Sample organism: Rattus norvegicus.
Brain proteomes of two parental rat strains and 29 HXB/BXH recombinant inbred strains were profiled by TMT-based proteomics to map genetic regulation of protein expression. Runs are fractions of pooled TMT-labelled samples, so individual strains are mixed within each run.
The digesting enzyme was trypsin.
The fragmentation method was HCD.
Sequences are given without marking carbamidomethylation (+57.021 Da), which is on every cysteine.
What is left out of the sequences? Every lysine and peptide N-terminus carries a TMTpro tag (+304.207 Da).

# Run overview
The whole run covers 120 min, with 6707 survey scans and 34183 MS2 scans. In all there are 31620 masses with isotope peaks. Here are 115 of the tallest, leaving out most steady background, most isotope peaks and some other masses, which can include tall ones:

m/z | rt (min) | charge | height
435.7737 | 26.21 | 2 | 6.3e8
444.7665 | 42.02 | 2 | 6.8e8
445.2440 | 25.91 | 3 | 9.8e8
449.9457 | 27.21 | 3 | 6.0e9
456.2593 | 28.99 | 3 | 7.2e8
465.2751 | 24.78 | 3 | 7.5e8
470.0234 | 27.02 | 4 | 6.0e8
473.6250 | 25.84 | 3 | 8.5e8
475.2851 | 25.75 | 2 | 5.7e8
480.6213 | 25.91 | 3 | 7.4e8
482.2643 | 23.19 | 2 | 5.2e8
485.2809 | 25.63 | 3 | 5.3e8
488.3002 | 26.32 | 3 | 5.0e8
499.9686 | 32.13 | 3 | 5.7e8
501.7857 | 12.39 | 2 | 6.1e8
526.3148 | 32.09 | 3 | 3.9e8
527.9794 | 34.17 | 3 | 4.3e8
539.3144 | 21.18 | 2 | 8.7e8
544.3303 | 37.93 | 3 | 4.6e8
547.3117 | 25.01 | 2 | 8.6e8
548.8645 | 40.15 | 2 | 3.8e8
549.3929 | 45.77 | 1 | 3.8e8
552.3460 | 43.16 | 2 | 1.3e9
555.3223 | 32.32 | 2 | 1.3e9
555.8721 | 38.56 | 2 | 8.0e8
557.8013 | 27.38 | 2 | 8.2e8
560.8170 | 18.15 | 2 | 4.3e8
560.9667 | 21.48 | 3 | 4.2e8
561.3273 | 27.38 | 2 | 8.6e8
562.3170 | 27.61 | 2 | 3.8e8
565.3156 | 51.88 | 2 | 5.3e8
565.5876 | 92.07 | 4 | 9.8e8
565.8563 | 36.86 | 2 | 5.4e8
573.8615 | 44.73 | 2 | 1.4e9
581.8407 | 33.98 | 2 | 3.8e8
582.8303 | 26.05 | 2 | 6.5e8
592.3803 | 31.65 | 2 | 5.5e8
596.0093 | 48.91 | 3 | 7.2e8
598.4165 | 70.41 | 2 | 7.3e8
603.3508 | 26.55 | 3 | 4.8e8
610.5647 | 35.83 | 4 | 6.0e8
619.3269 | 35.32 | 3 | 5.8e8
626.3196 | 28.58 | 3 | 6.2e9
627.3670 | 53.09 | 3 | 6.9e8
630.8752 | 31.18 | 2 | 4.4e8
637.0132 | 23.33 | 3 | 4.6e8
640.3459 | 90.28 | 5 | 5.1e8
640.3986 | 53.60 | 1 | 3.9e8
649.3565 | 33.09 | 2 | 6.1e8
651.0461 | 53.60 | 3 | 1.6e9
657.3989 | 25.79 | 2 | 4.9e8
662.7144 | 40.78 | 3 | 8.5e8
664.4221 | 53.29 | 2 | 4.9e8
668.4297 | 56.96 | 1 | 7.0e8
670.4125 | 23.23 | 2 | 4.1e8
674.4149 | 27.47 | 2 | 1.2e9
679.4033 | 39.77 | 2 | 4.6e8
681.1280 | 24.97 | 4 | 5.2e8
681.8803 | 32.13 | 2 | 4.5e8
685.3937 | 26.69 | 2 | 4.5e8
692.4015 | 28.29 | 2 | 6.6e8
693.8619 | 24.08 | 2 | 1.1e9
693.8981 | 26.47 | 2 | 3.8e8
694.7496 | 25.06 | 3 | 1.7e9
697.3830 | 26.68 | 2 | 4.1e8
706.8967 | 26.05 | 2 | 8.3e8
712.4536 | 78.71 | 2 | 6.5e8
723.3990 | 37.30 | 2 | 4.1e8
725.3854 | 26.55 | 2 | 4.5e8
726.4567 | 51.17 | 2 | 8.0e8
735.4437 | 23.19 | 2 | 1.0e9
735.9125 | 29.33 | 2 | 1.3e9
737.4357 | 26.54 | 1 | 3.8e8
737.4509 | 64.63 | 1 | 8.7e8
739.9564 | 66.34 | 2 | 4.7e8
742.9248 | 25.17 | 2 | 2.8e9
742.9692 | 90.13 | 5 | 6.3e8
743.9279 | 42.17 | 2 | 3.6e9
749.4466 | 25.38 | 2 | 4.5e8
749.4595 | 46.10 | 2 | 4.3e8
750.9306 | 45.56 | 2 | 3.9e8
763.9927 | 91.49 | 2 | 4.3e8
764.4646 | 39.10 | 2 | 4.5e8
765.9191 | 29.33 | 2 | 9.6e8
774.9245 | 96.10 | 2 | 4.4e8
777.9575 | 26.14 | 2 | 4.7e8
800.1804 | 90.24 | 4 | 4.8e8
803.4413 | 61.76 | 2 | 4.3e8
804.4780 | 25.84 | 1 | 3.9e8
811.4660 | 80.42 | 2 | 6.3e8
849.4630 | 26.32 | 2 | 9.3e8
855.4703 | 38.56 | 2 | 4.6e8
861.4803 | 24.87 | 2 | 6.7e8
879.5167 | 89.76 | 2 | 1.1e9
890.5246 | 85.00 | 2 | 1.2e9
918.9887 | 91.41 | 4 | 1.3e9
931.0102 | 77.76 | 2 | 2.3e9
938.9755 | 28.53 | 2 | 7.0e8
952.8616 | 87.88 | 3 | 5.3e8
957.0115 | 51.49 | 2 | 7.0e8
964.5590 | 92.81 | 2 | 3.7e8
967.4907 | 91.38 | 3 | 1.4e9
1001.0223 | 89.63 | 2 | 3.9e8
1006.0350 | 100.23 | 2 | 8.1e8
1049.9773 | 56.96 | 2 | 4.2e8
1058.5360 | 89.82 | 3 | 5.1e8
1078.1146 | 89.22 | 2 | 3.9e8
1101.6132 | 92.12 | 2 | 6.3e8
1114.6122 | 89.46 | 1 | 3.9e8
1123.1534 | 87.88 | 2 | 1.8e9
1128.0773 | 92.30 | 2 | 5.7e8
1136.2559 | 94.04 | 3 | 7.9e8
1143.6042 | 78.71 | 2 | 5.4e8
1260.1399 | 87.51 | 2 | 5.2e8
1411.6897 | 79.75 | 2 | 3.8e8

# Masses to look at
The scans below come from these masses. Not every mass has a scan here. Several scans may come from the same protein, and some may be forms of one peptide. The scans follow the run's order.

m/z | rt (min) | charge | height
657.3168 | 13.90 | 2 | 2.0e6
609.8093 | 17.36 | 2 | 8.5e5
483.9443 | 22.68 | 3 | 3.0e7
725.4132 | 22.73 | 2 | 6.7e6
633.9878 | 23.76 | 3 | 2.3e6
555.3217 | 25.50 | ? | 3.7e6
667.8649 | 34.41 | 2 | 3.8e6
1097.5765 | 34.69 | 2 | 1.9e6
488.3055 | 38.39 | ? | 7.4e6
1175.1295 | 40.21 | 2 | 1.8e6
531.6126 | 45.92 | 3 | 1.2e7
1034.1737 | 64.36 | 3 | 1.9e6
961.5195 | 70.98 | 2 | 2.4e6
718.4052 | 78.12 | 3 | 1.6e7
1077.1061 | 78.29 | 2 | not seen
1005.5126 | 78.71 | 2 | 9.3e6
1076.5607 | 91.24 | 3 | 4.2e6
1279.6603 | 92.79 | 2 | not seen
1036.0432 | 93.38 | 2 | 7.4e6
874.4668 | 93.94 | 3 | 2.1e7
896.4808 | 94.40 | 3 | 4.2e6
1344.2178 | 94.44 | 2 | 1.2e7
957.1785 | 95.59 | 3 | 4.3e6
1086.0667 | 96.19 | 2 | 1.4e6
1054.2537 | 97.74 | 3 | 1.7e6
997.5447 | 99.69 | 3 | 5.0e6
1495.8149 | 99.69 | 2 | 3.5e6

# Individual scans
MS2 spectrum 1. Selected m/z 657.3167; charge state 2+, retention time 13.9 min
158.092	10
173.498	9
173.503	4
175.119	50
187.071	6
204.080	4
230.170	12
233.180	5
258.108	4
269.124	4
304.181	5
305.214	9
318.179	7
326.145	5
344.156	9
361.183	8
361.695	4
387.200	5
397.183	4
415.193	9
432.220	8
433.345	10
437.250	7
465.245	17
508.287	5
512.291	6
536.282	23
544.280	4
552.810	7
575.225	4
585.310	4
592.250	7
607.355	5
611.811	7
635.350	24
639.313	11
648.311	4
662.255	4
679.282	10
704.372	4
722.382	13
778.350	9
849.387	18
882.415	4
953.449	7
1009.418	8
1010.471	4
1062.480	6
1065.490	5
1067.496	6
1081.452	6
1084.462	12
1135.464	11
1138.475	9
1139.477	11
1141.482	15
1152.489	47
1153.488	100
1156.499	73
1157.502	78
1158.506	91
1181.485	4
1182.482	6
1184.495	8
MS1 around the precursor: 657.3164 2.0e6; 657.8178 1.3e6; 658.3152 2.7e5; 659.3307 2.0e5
Peptide call: CAVSCAGER
How sure: 0.99
Competing matches: none
What each peak is:
y1+	175.119
y3+	361.183
y4+	432.220
y5+	592.250
y6+	679.282
y7+	778.350
y8+	849.387
b1+	465.245
b2+	536.282
b3+	635.350
b4+	722.382
b5+	882.415
b6+	953.449
b7+	1010.471
y1-NH3+	158.092
y3-NH3+	344.156
y4-NH3+	415.193
y5-NH3+	575.225
y6-NH3+	662.255
b4-H2O+	704.372
a1+	437.250
a2+	508.287
a3+	607.355
precursor-H2O++	648.311
AGE internal	258.108
tag ion	305.214

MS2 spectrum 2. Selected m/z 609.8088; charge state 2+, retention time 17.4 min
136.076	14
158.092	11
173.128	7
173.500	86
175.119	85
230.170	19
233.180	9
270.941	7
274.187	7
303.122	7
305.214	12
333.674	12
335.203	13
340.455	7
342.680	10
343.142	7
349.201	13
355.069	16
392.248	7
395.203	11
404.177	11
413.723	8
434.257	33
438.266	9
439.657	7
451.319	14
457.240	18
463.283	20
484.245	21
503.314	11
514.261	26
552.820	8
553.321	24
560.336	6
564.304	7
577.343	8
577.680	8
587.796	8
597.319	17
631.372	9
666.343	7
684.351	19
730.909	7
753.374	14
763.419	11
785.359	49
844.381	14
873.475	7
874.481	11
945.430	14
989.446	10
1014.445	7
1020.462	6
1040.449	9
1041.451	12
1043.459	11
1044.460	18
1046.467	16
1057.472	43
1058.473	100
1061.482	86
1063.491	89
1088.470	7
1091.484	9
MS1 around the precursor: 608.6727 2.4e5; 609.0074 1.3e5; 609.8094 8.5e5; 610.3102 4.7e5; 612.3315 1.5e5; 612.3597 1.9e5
Peptide call: EYSCTVR
How sure: 0.98
Competing matches: none
What each peak is:
y1+	175.119
y2+	274.187
y6+	785.359
b1+	434.257
b2+	597.319
b3+	684.351
b4+	844.381
b5+	945.430
y1-NH3+	158.092
b3-H2O+	666.343
imm. Y	136.076
tag ion	305.214

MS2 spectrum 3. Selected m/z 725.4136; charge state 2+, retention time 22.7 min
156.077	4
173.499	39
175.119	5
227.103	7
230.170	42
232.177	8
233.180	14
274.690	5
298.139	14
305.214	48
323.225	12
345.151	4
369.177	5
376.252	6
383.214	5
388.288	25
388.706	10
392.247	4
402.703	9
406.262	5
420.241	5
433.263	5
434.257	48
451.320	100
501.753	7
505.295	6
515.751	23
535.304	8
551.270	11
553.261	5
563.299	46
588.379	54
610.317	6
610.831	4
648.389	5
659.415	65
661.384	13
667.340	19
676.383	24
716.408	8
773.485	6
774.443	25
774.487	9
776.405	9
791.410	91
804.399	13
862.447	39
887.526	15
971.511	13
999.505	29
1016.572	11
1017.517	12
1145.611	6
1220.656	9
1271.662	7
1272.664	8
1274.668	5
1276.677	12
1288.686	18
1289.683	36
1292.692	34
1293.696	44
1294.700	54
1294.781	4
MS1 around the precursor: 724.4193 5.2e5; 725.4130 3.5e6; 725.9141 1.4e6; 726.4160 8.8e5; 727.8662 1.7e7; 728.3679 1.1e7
Peptide call: EEIDAHK
How sure: 0.99
Competing matches: none
What each peak is:
y1+	451.320
y2+	588.379
y3+	659.415
y4+	774.443
y5+	887.526
y6+	1016.572
b1+	434.257
b2+	563.299
b3+	676.383
b4+	791.410
b5+	862.447
b6+	999.505
a1+	406.262
a2+	535.304
a3+	648.389
a6+	971.511
precursor-H2O++	716.408
tag ion	305.214

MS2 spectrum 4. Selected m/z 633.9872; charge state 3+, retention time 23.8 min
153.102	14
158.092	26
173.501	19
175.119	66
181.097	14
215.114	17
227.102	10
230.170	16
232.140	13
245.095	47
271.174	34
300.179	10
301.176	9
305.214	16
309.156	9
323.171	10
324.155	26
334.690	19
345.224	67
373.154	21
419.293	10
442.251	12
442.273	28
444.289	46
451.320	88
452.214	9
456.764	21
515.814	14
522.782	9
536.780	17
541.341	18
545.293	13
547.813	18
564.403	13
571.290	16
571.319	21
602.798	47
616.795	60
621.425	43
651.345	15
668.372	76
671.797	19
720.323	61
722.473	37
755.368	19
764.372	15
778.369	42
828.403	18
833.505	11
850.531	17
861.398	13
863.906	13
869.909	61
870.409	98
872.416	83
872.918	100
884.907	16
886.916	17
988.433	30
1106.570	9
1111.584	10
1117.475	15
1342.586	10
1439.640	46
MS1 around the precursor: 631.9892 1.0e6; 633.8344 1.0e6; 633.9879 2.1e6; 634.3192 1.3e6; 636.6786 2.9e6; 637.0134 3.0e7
Peptide call: RPPQECCPPELGR
How sure: 0.99
Competing matches: none
What each peak is:
y1+	175.119
y2+	232.140
y3+	345.224
y5+	571.319
y6+	668.372
y6++	334.690
y7+	828.403
y8+	988.433
y9+	1117.475
y11+	1342.586
y11++	671.797
y12+	1439.640
y12++	720.323
b5++	456.764
b6++	536.780
b7++	616.795
b10++	778.369
y1-NH3+	158.092
y2-NH3+	215.114
y6-NH3+	651.345
b2-NH3+	541.341
b2-NH3++	271.174
PPQ internal	323.171
PPE internal	324.155
PPQE internal	452.214
tag ion	305.214

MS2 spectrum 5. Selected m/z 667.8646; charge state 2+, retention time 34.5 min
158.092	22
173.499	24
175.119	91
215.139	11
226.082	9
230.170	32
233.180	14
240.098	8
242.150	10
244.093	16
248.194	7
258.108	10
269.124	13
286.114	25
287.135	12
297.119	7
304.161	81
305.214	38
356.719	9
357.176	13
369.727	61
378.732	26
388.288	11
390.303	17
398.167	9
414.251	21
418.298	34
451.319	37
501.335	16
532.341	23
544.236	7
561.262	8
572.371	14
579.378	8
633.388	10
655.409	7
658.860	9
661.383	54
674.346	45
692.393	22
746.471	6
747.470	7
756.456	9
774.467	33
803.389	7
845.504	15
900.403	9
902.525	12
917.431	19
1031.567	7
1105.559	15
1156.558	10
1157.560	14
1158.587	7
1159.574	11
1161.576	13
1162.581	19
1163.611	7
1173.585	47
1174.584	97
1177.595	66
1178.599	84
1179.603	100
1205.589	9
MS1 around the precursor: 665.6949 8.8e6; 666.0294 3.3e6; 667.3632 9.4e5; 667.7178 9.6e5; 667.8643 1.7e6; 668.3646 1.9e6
Peptide call: LNELQEER
How sure: 0.99
Competing matches: none
What each peak is:
y1+	175.119
y2+	304.161
y4+	561.262
y5+	674.346
y6+	803.389
y7+	917.431
b1+	418.298
b2+	532.341
b3+	661.383
b4+	774.467
b5+	902.525
b6+	1031.567
y1-NH3+	158.092
y2-NH3+	287.135
y4-NH3+	544.236
y7-NH3+	900.403
b4-H2O+	756.456
a1+	390.303
a3+	633.388
a4+	746.471
precursor-H2O++	658.860
NEL internal	357.176
tag ion	305.214

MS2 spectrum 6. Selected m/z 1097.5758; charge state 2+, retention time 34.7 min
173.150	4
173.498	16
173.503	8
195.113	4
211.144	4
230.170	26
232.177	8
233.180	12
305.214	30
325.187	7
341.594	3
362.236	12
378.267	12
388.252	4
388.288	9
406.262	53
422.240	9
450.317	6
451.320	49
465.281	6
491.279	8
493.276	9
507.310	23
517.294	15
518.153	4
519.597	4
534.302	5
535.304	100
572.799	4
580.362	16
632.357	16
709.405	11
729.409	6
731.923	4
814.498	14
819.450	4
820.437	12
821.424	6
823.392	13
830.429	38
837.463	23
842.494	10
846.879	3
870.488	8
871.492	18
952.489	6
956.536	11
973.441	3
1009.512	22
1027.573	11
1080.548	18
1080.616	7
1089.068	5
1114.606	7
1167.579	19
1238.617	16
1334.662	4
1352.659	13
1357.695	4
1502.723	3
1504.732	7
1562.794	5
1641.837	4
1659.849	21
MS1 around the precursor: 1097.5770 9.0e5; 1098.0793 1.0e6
Peptide call: TEPPLNASAGDQEEK
How sure: 0.99
Competing matches: none
What each peak is:
y1+	451.320
y2+	580.362
y3+	709.405
y4+	837.463
y5+	952.489
y6+	1009.512
y7+	1080.548
y8+	1167.579
y9+	1238.617
y10+	1352.659
y12+	1562.794
y13+	1659.849
y13++	830.429
b1+	406.262
b2+	535.304
b3+	632.357
b4+	729.409
b5+	842.494
b6+	956.536
b7+	1027.573
b8+	1114.606
b11+	1357.695
y4-H2O+	819.450
y4-NH3+	820.437
y10-H2O+	1334.662
y13-H2O+	1641.837
y13-H2O++	821.424
b2-H2O+	517.294
a1+	378.267
a2+	507.310
a5+	814.498
precursor-NH3++	1089.068
PP internal	195.113
PL internal	211.144
PLN internal	325.187
PPLN internal	422.240
PPLNA internal	493.276
tag ion	305.214

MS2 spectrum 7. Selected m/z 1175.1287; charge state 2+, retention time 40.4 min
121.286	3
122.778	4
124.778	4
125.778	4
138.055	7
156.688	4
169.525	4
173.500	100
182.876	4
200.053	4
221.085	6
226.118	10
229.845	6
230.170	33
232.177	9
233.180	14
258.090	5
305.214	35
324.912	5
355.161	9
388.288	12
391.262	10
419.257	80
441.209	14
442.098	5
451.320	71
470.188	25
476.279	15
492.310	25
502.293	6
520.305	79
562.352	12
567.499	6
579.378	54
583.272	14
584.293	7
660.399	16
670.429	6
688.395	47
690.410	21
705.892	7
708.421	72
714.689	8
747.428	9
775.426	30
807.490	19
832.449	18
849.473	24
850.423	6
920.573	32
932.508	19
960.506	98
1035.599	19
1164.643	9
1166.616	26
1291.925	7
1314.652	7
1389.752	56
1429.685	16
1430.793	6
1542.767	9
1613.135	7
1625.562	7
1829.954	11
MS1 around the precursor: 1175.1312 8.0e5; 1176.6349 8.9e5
Peptide call: NTPASGQPQEDLVEQK
How sure: 0.99
Competing matches: none
What each peak is:
y1+	451.320
y2+	579.378
y3+	708.421
y4+	807.490
y5+	920.573
y6+	1035.599
y7+	1164.643
y9+	1389.752
y14+	1829.954
b1+	419.257
b2+	520.305
b4+	688.395
b5+	775.426
b6+	832.449
b7+	960.506
b10+	1314.652
b11+	1429.685
b12+	1542.767
y2-NH3+	562.352
y3-H2O+	690.410
b2-H2O+	502.293
a1+	391.262
a2+	492.310
a4+	660.399
a5+	747.428
a7+	932.508
precursor-NH3++	1166.616
QP internal	226.118
PQE internal	355.161
PASGQ internal	441.209
PQED internal	470.188
PQEDL internal	583.272
tag ion	305.214

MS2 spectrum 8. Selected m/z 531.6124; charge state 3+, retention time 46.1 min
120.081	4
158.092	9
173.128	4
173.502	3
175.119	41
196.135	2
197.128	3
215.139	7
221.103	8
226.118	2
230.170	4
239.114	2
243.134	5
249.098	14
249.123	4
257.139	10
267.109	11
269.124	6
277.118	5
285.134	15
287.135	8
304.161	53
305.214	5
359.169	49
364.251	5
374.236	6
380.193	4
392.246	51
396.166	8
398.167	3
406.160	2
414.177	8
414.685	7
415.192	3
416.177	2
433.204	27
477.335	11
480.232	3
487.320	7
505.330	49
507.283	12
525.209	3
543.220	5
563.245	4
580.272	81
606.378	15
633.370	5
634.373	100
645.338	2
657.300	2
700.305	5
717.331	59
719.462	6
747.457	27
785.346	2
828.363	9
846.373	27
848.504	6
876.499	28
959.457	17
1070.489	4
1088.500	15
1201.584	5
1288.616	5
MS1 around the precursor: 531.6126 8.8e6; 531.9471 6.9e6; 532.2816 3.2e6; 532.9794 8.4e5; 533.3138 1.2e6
Peptide call: SIELEHFEER
How sure: 0.99
Competing matches: none
What each peak is:
y1+	175.119
y2+	304.161
y3+	433.204
y4+	580.272
y5+	717.331
y5++	359.169
y6+	846.373
y7+	959.457
y7++	480.232
y8+	1088.500
y9+	1201.584
b1+	392.246
b2+	505.330
b3+	634.373
b4+	747.457
b5+	876.499
b6++	507.283
b8++	645.338
y1-NH3+	158.092
y2-NH3+	287.135
y3-H2O+	415.192
y3-NH3+	416.177
y4-NH3+	563.245
y5-NH3+	700.305
y6-H2O+	828.363
y6-H2O++	414.685
y8-H2O+	1070.489
b2-H2O+	487.320
a1+	364.251
a2+	477.335
a3+	606.378
a4+	719.462
a5+	848.504
IE-CO internal	215.139
EH-CO internal	239.114
IE internal	243.134
EH-H2O internal	249.098
FE-CO internal	249.123
HF-CO internal	257.139
EH internal	267.109
FE internal	277.118
HF internal	285.134
LEH internal	380.193
EHF-H2O internal	396.166
FEE internal	406.160
EHF internal	414.177
EHFE internal	543.220
imm. F	120.081
tag ion	305.214

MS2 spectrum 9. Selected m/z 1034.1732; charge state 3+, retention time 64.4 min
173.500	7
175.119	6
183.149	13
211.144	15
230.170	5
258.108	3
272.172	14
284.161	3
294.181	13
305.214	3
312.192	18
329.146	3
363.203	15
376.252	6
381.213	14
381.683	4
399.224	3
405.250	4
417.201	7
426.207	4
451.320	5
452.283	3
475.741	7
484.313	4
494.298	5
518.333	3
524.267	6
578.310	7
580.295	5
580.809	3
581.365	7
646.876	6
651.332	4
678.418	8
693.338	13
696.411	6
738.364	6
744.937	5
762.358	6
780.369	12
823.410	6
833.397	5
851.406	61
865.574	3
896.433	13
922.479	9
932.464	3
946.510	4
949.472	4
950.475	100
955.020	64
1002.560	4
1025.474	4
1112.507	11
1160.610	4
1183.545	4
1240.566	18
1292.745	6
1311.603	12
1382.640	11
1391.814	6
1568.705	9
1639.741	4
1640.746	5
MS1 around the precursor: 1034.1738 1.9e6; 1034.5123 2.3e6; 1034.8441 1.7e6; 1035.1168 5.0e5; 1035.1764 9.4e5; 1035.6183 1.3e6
Peptide call: ASDDSAVPLTSLAGEAAGASEGTSAGNHPR
How sure: 0.99
Competing matches: none
What each peak is:
y1+	175.119
y2+	272.172
y5+	580.295
y6+	651.332
y7+	738.364
y9+	896.433
y10+	1025.474
y11+	1112.507
y12+	1183.545
y13+	1240.566
y14+	1311.603
y15+	1382.640
y17+	1568.705
y18+	1639.741
b1+	376.252
b3+	578.310
b4+	693.338
b5+	780.369
b6+	851.406
b7+	950.475
b9+	1160.610
b5-H2O+	762.358
b6-H2O+	833.397
b7-H2O+	932.464
a6+	823.410
a7+	922.479
PL-CO internal	183.149
PL internal	211.144
AGE internal	258.108
PLT-H2O internal	294.181
PLT internal	312.192
AGEA internal	329.146
PLTS internal	399.224
tag ion	305.214
y18+ 13C	1640.746

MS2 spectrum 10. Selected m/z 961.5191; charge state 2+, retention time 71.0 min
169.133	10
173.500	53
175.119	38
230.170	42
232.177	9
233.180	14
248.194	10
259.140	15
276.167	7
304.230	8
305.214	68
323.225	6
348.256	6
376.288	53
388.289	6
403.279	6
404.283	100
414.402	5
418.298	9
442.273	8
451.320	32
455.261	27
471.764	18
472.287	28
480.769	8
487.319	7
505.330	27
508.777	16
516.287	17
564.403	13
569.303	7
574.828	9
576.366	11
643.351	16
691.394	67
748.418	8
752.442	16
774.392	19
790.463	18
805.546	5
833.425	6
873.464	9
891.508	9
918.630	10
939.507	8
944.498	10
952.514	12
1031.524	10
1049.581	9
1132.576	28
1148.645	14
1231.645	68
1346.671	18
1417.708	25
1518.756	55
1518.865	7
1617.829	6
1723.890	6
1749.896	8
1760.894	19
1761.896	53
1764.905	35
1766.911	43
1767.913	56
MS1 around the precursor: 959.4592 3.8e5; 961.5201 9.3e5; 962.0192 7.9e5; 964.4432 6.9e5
Peptide call: VTADVTSAVMGNPVTR
How sure: 0.99
Competing matches: none
What each peak is:
y1+	175.119
y2+	276.167
y4+	472.287
y6+	643.351
y7+	774.392
y8+	873.464
y9+	944.498
y10+	1031.524
y11+	1132.576
y12+	1231.645
y13+	1346.671
y14+	1417.708
y15+	1518.756
b1+	404.283
b2+	505.330
b3+	576.366
b4+	691.394
b5+	790.463
b6+	891.508
b8+	1049.581
b9+	1148.645
y2-NH3+	259.140
y4-NH3+	455.261
y5-NH3+	569.303
b2-H2O+	487.319
a1+	376.288
precursor-H2O++	952.514
tag ion	305.214

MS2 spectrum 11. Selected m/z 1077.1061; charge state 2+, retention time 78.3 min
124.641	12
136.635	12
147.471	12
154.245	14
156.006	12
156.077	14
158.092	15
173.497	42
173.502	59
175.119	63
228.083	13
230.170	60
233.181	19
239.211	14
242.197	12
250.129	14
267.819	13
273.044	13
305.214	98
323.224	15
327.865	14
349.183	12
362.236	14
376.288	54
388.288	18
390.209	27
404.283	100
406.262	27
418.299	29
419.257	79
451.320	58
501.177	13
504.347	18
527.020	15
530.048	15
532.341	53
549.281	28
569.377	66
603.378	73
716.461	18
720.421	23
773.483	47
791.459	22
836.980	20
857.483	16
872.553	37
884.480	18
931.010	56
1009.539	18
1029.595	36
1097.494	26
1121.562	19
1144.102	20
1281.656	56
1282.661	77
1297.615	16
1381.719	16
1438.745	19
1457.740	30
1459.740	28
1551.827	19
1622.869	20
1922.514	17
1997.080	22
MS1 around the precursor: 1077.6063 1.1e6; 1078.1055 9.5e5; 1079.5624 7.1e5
Peptide call: NLALGVPYHGEEPLALR
How sure: 0.99
Competing matches: none
What each peak is:
y1+	175.119
y5+	569.377
y8+	884.480
y11+	1281.656
b1+	419.257
b2+	532.341
b3+	603.378
b4+	716.461
b5+	773.483
b6+	872.553
y1-NH3+	158.092
a2+	504.347
tag ion	305.214
y11+ 13C	1282.661

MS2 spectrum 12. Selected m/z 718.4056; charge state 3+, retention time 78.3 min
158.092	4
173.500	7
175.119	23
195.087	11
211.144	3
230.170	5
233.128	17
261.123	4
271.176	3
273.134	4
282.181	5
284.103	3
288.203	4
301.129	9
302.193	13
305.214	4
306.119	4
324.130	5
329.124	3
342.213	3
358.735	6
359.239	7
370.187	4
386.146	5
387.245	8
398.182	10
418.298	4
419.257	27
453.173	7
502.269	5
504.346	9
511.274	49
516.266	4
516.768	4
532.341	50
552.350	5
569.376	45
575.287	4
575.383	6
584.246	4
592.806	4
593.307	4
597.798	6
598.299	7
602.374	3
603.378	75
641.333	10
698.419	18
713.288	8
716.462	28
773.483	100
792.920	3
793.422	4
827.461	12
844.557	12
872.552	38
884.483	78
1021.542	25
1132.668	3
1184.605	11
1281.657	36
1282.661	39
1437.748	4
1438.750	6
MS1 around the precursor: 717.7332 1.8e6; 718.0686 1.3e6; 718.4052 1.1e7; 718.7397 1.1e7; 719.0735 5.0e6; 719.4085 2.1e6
The same neutral mass as scan 11, in a different charge state and at about the same time. Shared peaks include that scan's b3+, b4+, b5+, b6+, y1+, y5+, y8+ and y11+.
Peptide call: NLALGVPYHGEEPLALR
How sure: 0.99
Competing matches: none
What each peak is:
y1+	175.119
y2+	288.203
y3+	359.239
y5+	569.376
y6+	698.419
y7+	827.461
y8+	884.483
y9+	1021.542
y9++	511.274
y10+	1184.605
y10++	592.806
y11+	1281.657
y11++	641.333
y13+	1437.748
b1+	419.257
b2+	532.341
b3+	603.378
b4+	716.462
b5+	773.483
b6+	872.552
b8+	1132.668
b12++	792.920
y1-NH3+	158.092
y2-NH3+	271.176
y3-NH3+	342.213
y5-NH3+	552.350
y9-H2O++	502.269
a2+	504.346
a3+	575.383
a6+	844.557
HG internal	195.087
PL internal	211.144
PY-CO internal	233.128
PY internal	261.123
YH-CO internal	273.134
PLA internal	282.181
YH internal	301.129
HGE-H2O internal	306.119
HGE internal	324.130
PYH internal	398.182
HGEE internal	453.173
PYHGE internal	584.246
PYHGEE internal	713.288
tag ion	305.214
y10++ 13C	593.307
b12++ 13C	793.422
y11+ 13C	1282.661
y13+ 13C	1438.750

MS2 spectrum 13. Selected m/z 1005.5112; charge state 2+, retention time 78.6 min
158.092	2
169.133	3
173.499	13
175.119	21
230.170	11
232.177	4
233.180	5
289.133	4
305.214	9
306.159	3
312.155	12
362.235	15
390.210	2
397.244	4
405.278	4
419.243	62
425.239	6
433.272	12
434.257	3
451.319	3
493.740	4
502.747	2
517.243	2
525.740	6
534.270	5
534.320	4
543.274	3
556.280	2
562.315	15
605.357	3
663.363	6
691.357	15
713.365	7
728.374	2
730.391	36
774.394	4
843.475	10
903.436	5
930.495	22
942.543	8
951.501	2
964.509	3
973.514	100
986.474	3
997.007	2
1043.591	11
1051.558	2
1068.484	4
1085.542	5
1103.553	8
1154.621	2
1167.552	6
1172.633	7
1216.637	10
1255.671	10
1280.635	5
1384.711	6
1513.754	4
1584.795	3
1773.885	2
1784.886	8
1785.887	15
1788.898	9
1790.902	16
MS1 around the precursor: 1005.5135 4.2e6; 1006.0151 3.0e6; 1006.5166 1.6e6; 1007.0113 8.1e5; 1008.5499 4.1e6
Peptide call: GAEEM[+15.9949]ETVIPVDIMR
How sure: 0.99
Competing matches: none
What each peak is:
y1+	175.119
y2+	306.159
y3+	419.243
y4+	534.270
y6+	730.391
y7+	843.475
y8+	942.543
y9+	1043.591
y10+	1172.633
b1+	362.235
b2+	433.272
b3+	562.315
b4+	691.357
b7+	1068.484
b8+	1167.552
b9+	1280.635
y1-NH3+	158.092
y2-NH3+	289.133
y4-NH3+	517.243
y6-NH3+	713.365
y10-H2O+	1154.621
y11-CH4SO+	1255.671
y12-CH4SO+	1384.711
y13-CH4SO+	1513.754
y14-CH4SO+	1584.795
b5-CH4SO+	774.394
b6-CH4SO+	903.436
b8-CH4SO+	1103.553
b9-CH4SO+	1216.637
a2+	405.278
a3+	534.320
a4+	663.363
precursor-CH4SO++	973.514
precursor-NH3++	997.007
PVD internal	312.155
IPVD internal	425.239
PVDIM internal	556.280
tag ion	305.214

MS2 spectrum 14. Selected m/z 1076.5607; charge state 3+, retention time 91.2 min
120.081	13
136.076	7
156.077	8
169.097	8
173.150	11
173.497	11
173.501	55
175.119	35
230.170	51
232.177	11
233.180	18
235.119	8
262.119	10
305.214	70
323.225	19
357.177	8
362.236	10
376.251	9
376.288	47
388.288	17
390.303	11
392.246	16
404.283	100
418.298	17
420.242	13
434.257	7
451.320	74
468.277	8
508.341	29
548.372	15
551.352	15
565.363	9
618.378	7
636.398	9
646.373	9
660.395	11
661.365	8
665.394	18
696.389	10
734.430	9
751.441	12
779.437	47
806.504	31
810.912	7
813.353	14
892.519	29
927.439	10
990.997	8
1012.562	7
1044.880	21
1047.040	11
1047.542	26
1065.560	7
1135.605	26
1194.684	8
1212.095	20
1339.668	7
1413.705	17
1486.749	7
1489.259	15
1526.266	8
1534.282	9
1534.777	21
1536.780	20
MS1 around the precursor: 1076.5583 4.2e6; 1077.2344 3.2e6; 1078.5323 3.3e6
Peptide call: VFNNIGADLLSGGESENREDGLQGK
How sure: 0.90
Competing matches: none
What each peak is:
y1+	451.320
y2+	508.341
y3+	636.398
y5+	806.504
y11+	1536.780
y17++	1047.040
b1+	404.283
b2+	551.352
b3+	665.394
b4+	779.437
b5+	892.519
b8+	1135.605
a1+	376.288
a4+	751.441
IGAD internal	357.177
imm. F	120.081
tag ion	305.214
y17++ 13C	1047.542

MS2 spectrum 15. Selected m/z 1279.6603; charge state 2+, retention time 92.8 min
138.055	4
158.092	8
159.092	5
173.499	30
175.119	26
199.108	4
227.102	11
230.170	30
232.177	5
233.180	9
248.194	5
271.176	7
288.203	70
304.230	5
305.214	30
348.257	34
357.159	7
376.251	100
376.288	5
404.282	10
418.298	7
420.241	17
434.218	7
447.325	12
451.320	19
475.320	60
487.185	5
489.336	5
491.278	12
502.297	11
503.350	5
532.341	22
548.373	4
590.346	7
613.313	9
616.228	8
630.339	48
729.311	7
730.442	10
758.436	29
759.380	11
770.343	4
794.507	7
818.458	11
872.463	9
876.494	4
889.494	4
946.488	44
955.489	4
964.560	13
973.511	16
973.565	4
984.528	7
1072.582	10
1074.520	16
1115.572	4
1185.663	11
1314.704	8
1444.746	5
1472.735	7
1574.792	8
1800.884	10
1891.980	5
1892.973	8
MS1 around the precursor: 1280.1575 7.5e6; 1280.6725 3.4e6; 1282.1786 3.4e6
Peptide call: AVGPEPEMEELVTIEPVCVR
How sure: 0.99
Competing matches: none
What each peak is:
y1+	175.119
y3+	434.218
y5+	630.339
y6+	759.380
y7+	872.463
y8+	973.511
y9+	1072.582
y10+	1185.663
y11+	1314.704
y13+	1574.792
y15+	1800.884
b1+	376.251
b2+	475.320
b3+	532.341
b5+	758.436
b7+	984.528
b8+	1115.572
y1-NH3+	158.092
y5-NH3+	613.313
a1+	348.257
a2+	447.325
a5+	730.442
PE-CO internal	199.108
PE internal	227.102
PVC internal	357.159
EPEM internal	487.185
PEMEE internal	616.228
PEMEEL internal	729.311
tag ion	305.214

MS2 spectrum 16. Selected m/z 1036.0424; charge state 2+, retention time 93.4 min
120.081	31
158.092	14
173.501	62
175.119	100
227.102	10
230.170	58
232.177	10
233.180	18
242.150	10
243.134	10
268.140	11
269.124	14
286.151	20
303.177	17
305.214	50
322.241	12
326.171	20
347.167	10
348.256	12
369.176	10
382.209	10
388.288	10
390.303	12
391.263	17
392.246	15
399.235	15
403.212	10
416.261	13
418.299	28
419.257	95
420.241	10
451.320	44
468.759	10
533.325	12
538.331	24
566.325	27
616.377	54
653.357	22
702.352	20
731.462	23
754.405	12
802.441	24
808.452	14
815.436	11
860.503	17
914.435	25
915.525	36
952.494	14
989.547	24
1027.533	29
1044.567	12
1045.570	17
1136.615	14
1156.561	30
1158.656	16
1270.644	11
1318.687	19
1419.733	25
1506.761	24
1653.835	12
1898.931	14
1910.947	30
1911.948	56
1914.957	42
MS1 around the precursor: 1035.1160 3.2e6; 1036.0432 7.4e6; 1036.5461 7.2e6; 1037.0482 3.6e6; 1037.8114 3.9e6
Peptide call: NFSTCLELGESLLQR
How sure: 0.99
Competing matches: none
What each peak is:
y1+	175.119
y2+	303.177
y3+	416.261
y5+	616.377
y7+	802.441
y8+	915.525
y9+	1044.567
b1+	419.257
b2+	566.325
b3+	653.357
b4+	754.405
b5+	914.435
b7+	1156.561
y1-NH3+	158.092
y2-NH3+	286.151
y3-NH3+	399.235
a1+	391.263
a2+	538.331
LQ internal	242.150
LE internal	243.134
imm. F	120.081
tag ion	305.214

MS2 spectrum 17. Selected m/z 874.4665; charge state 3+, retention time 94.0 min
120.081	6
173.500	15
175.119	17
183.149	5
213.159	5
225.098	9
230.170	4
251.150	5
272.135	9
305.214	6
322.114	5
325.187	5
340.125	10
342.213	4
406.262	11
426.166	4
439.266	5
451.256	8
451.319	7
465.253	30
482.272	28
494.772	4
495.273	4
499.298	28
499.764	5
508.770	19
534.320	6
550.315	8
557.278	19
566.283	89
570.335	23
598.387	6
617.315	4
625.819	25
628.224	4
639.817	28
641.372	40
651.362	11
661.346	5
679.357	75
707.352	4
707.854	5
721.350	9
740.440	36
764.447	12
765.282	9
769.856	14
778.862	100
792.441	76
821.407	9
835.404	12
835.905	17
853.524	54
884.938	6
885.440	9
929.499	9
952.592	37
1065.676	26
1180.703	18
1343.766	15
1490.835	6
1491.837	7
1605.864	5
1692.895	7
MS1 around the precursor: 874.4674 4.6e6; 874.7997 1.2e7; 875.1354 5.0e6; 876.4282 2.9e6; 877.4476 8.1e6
Peptide call: TGSEIHSDFYDIVLVAAPLNR
How sure: 0.99
Competing matches: none
What each peak is:
y1+	175.119
y4+	499.298
y5+	570.335
y6+	641.372
y7+	740.440
y8+	853.524
y9+	952.592
y10+	1065.676
y11+	1180.703
y12+	1343.766
y13+	1490.835
y14+	1605.864
y15+	1692.895
b1+	406.262
b3+	550.315
b4+	679.357
b5+	792.441
b6+	929.499
b6++	465.253
b7++	508.770
b8++	566.283
b9++	639.817
b10++	721.350
b11++	778.862
b12++	835.404
b13++	884.938
y2-NH3+	272.135
y4-NH3+	482.272
b4-H2O+	661.346
b7-H2O++	499.764
b8-H2O++	557.278
b11-H2O++	769.856
a4+	651.362
a5+	764.447
IV internal	213.159
HS internal	225.098
IH internal	251.150
HSD-H2O internal	322.114
PLN internal	325.187
HSD internal	340.125
DFY internal	426.166
imm. F	120.081
tag ion	305.214
b12++ 13C	835.905
b13++ 13C	885.440
y13+ 13C	1491.837

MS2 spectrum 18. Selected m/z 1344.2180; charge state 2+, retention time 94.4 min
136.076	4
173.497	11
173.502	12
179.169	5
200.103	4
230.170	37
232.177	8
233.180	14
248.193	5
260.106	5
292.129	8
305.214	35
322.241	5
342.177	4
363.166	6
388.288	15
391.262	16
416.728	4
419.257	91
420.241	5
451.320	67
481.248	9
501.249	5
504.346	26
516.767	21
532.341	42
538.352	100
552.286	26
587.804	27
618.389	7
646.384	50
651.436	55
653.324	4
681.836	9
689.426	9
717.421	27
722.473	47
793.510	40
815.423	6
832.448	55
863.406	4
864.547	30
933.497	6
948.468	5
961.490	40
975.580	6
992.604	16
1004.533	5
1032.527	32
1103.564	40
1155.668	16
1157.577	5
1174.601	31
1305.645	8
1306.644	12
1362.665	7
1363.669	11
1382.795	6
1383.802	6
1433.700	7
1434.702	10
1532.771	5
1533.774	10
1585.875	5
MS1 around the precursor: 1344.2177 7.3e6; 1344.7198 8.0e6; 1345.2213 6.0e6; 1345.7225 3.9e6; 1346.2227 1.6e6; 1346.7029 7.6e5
Peptide call: NINADEAAAMGAVYQAAALSK
How sure: 0.99
Competing matches: none
What each peak is:
y1+	451.320
y2+	538.352
y3+	651.436
y4+	722.473
y5+	793.510
y6+	864.547
y7+	992.604
y8+	1155.668
y11+	1382.795
b1+	419.257
b2+	532.341
b3+	646.384
b4+	717.421
b5+	832.448
b6+	961.490
b7+	1032.527
b8+	1103.564
b9+	1174.601
b10+	1305.645
b11+	1362.665
b12+	1433.700
b13+	1532.771
y7-NH3+	975.580
b5-NH3+	815.423
b9-NH3+	1157.577
a1+	391.262
a2+	504.346
a3+	618.389
a4+	689.426
a6+	933.497
a7+	1004.533
QA internal	200.103
AMG internal	260.106
YQ internal	292.129
QAAA internal	342.177
YQA internal	363.166
imm. Y	136.076
tag ion	305.214
b10+ 13C	1306.644
b11+ 13C	1363.669
y11+ 13C	1383.802
b12+ 13C	1434.702

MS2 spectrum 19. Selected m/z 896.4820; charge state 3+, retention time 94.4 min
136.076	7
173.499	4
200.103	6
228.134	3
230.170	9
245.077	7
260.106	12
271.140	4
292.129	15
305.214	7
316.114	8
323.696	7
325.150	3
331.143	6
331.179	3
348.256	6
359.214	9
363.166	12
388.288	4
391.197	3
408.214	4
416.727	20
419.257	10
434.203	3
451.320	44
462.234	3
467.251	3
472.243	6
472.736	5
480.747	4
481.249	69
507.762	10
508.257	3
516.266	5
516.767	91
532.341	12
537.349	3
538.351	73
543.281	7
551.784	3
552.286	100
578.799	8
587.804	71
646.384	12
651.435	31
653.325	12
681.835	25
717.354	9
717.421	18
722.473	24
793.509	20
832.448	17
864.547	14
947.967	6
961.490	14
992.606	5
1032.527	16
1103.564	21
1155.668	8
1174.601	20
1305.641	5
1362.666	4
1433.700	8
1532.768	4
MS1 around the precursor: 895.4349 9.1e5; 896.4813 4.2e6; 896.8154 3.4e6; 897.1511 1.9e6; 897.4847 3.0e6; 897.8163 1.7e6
The same neutral mass as scan 18, at another charge and at about the same time. The peaks in common include that scan's y1+, y2+, y3+, y4+, y5+, y6+, y7+ and y8+.
Peptide call: NINADEAAAMGAVYQAAALSK
How sure: 0.99
Competing matches: none
What each peak is:
y1+	451.320
y2+	538.351
y3+	651.435
y4+	722.473
y5+	793.509
y6+	864.547
y7+	992.606
y8+	1155.668
b1+	419.257
b2+	532.341
b3+	646.384
b4+	717.421
b5+	832.448
b6+	961.490
b7+	1032.527
b8+	1103.564
b9+	1174.601
b10+	1305.641
b11+	1362.666
b12+	1433.700
b13+	1532.768
GAV internal	228.134
AMG internal	260.106
QAA internal	271.140
ADE internal	316.114
AAMG internal	331.143
YQA internal	363.166
VYQ internal	391.197
YQAA internal	434.203
AVYQ internal	462.234
imm. Y	136.076
tag ion	305.214

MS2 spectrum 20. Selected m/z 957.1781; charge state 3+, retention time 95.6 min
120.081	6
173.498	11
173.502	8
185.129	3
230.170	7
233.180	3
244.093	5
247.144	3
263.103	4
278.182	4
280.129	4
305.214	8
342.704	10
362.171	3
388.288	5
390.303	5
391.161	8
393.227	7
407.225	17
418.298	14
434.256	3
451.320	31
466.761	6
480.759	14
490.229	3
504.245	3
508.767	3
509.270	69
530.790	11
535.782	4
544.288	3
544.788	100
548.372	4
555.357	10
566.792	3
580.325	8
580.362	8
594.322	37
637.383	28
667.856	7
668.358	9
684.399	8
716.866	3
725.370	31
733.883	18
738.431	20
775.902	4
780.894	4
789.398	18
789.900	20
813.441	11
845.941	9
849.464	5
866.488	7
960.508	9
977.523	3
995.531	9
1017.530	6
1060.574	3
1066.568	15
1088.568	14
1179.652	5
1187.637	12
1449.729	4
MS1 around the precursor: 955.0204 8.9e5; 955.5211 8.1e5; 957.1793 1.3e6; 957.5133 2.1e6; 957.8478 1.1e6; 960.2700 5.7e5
Peptide call: IHEEFGAVFDQLIAEQTGEK
How sure: 0.99
Competing matches: none
What each peak is:
y1+	451.320
y2+	580.362
y3+	637.383
y4+	738.431
y5+	866.488
y6+	995.531
y7+	1066.568
y8+	1179.652
b1+	418.298
b2+	555.357
b2++	278.182
b3+	684.399
b3++	342.704
b4+	813.441
b4++	407.225
b5+	960.508
b5++	480.759
b6+	1017.530
b6++	509.270
b7+	1088.568
b7++	544.788
b8+	1187.637
b8++	594.322
b9++	667.856
b10+	1449.729
b10++	725.370
b11++	789.398
b12++	845.941
y5-NH3+	849.464
y6-H2O+	977.523
b7-H2O++	535.782
a1+	390.303
a7+	1060.574
IA internal	185.129
DQ internal	244.093
VF internal	247.144
FD internal	263.103
VFD internal	362.171
FDQ internal	391.161
VFDQ internal	490.229
FDQL internal	504.245
imm. F	120.081
tag ion	305.214
b9++ 13C	668.358
b11++ 13C	789.900

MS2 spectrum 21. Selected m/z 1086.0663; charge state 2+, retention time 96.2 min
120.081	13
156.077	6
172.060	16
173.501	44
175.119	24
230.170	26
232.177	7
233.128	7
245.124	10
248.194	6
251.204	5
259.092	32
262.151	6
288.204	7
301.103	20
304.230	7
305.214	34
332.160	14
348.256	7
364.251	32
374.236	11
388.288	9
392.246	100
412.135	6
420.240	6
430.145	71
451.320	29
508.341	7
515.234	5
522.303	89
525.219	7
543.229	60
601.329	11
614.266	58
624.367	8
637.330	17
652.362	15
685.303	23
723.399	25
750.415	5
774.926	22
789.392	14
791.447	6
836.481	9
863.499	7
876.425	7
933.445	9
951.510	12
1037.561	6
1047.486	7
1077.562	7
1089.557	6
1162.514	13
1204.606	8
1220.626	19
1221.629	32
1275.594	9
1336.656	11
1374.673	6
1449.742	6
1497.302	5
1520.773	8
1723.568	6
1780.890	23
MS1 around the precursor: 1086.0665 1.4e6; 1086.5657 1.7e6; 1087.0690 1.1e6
Peptide call: SPYAIDNNELLDFLSR
How sure: 0.99
Competing matches: none
What each peak is:
y1+	175.119
y2+	262.151
y4+	522.303
y5+	637.330
y6+	750.415
y7+	863.499
y10+	1220.626
b1+	392.246
b3+	652.362
b4+	723.399
b5+	836.481
b6+	951.510
y2-NH3+	245.124
y9-NH3+	1089.557
a1+	364.251
a3+	624.367
precursor-NH3++	1077.562
PYA internal	332.160
imm. F	120.081
tag ion	305.214

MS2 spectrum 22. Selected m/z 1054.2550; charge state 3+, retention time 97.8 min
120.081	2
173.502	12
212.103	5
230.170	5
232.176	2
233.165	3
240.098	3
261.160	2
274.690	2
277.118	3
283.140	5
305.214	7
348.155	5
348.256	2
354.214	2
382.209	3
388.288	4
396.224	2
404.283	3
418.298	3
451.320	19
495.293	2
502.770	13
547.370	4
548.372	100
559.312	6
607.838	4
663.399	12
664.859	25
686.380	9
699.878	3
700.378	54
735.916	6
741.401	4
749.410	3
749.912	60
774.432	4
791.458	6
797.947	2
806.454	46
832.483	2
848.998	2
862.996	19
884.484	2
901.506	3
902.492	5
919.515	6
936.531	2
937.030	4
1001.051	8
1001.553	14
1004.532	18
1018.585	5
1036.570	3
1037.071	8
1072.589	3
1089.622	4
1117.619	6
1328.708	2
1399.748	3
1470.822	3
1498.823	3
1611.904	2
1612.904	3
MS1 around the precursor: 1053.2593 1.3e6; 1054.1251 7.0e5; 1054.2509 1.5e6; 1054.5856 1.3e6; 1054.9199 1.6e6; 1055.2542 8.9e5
Peptide call: RLEEGDLPNAVLLFEAAVQQDPK
How sure: 0.98
Competing matches: none
What each peak is:
y1+	451.320
y2+	548.372
y2++	274.690
y3+	663.399
y4+	791.458
y5+	919.515
y6+	1018.585
y7+	1089.622
b4+	832.483
b6+	1004.532
b6++	502.770
b7+	1117.619
b7++	559.312
b8++	607.838
b9+	1328.708
b9++	664.859
b10+	1399.748
b10++	700.378
b11+	1498.823
b11++	749.912
b12+	1611.904
b12++	806.454
b13++	862.996
b14++	936.531
b15++	1001.051
b16++	1036.570
y4-NH3+	774.432
y5-H2O+	901.506
y5-NH3+	902.492
y6-NH3+	1001.553
y7-NH3+	1072.589
b11-NH3++	741.401
b12-NH3++	797.947
a11+	1470.822
PN internal	212.103
LF-CO internal	233.165
LF internal	261.160
FE internal	277.118
PNA internal	283.140
FEA internal	348.155
PNAV internal	382.209
LPNA internal	396.224
PNAVL internal	495.293
imm. F	120.081
tag ion	305.214
b14++ 13C	937.030
b12+ 13C	1612.904

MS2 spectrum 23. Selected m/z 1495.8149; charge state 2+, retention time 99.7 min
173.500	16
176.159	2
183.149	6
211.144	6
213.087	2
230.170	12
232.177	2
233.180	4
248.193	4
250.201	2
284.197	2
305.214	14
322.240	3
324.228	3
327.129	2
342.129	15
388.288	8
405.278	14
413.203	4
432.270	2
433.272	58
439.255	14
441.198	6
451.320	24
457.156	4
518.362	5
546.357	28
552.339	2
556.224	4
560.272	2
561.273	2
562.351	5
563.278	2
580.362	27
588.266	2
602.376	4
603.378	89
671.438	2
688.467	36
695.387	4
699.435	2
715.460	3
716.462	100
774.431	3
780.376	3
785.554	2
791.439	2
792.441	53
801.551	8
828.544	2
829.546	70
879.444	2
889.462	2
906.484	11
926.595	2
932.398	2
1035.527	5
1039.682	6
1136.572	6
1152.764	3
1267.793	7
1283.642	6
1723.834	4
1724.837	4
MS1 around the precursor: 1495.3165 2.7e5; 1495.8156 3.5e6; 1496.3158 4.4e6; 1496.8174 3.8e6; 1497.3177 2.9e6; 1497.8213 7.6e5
Peptide call: QLGIIPLLDPEDVFTENPDEK
How sure: 0.99
Competing matches: none
What each peak is:
y1+	451.320
y2+	580.362
y3+	695.387
y4+	792.441
y5+	906.484
y6+	1035.527
y7+	1136.572
y8+	1283.642
y12+	1723.834
b1+	433.272
b2+	546.357
b3+	603.378
b4+	716.462
b5+	829.546
b6+	926.595
b7+	1039.682
b8+	1152.764
b9+	1267.793
y2-H2O+	562.351
y4-H2O+	774.431
y5-NH3+	889.462
b4-NH3+	699.435
a1+	405.278
a2+	518.362
a4+	688.467
a5+	801.551
IP-CO internal	183.149
IP internal	211.144
DP internal	213.087
LGI internal	284.197
IIP internal	324.228
NPD internal	327.129
DPE internal	342.129
PLLD internal	439.255
PEDV internal	441.198
DPED internal	457.156
PEDVF internal	588.266
tag ion	305.214
y12+ 13C	1724.837

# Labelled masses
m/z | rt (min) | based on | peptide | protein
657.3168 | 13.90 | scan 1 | CAVSCAGER | Tbce
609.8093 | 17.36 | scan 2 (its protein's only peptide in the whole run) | EYSCTVR | Frmd5 (rests on one peptide)
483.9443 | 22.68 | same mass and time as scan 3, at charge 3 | EEIDAHK | Spectrin beta chain (A6HCB4)
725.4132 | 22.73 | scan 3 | EEIDAHK | Spectrin beta chain (A6HCB4)
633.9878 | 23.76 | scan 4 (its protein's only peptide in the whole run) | RPPQECCPPELGR | Emilin1 (rests on one peptide)
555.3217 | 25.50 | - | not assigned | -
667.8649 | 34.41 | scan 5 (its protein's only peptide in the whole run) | LNELQEER | Scaper (rests on one peptide)
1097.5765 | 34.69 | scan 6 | TEPPLNASAGDQEEK | Hyou1
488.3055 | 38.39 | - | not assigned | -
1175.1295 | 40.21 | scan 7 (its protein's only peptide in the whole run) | NTPASGQPQEDLVEQK | Cfi (rests on one peptide)
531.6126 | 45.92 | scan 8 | SIELEHFEER | Dclk2
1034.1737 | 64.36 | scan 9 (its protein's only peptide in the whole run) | ASDDSAVPLTSLAGEAAGASEGTSAGNHPR | Slc20a2 (rests on one peptide)
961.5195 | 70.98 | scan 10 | VTADVTSAVMGNPVTR | Scyl2
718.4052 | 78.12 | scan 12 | NLALGVPYHGEEPLALR | Spectrin beta chain (A6HCB4)
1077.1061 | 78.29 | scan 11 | NLALGVPYHGEEPLALR | Spectrin beta chain (A6HCB4)
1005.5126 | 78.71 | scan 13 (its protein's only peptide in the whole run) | GAEEM[+15.9949]ETVIPVDIMR | Park7 (rests on one peptide)
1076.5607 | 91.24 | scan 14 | VFNNIGADLLSGGESENREDGLQGK | Scyl2
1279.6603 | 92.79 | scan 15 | AVGPEPEMEELVTIEPVCVR | Ddhd1
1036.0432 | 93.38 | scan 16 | NFSTCLELGESLLQR | Spectrin beta chain (A6HCB4)
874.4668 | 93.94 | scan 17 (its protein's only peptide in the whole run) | TGSEIHSDFYDIVLVAAPLNR | Pcyox1 (rests on one peptide)
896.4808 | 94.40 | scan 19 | NINADEAAAMGAVYQAAALSK | Hyou1
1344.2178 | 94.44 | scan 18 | NINADEAAAMGAVYQAAALSK | Hyou1
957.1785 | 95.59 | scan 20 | IHEEFGAVFDQLIAEQTGEK | Tiam1
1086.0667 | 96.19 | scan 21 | SPYAIDNNELLDFLSR | Mctp1
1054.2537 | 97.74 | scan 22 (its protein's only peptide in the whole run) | RLEEGDLPNAVLLFEAAVQQDPK | Pex5 (rests on one peptide)
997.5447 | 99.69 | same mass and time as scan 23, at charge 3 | QLGIIPLLDPEDVFTENPDEK | Spectrin beta chain (A6HCB4)
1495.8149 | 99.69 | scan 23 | QLGIIPLLDPEDVFTENPDEK | Spectrin beta chain (A6HCB4)

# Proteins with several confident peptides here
- Scans 3, 11, 12, 16 and 23: 4 peptides of Spectrin beta chain (LOC314251, A6HCB4). These scans cover residues 244-264, 1108-1114, 1968-1982 and 2242-2258 of its 2347 residues.
- Scans 6, 18 and 19: 2 peptides of Hypoxia up-regulated protein 1 (Hyou1, Q63617). These scans cover residues 408-428 and 926-940 of its 999 residues.
- Scans 10 and 14: 2 peptides of SCY1-like protein 2 (Scyl2, A0A0G2JVC2). These scans cover residues 15-30 and 652-676 of its 934 residues.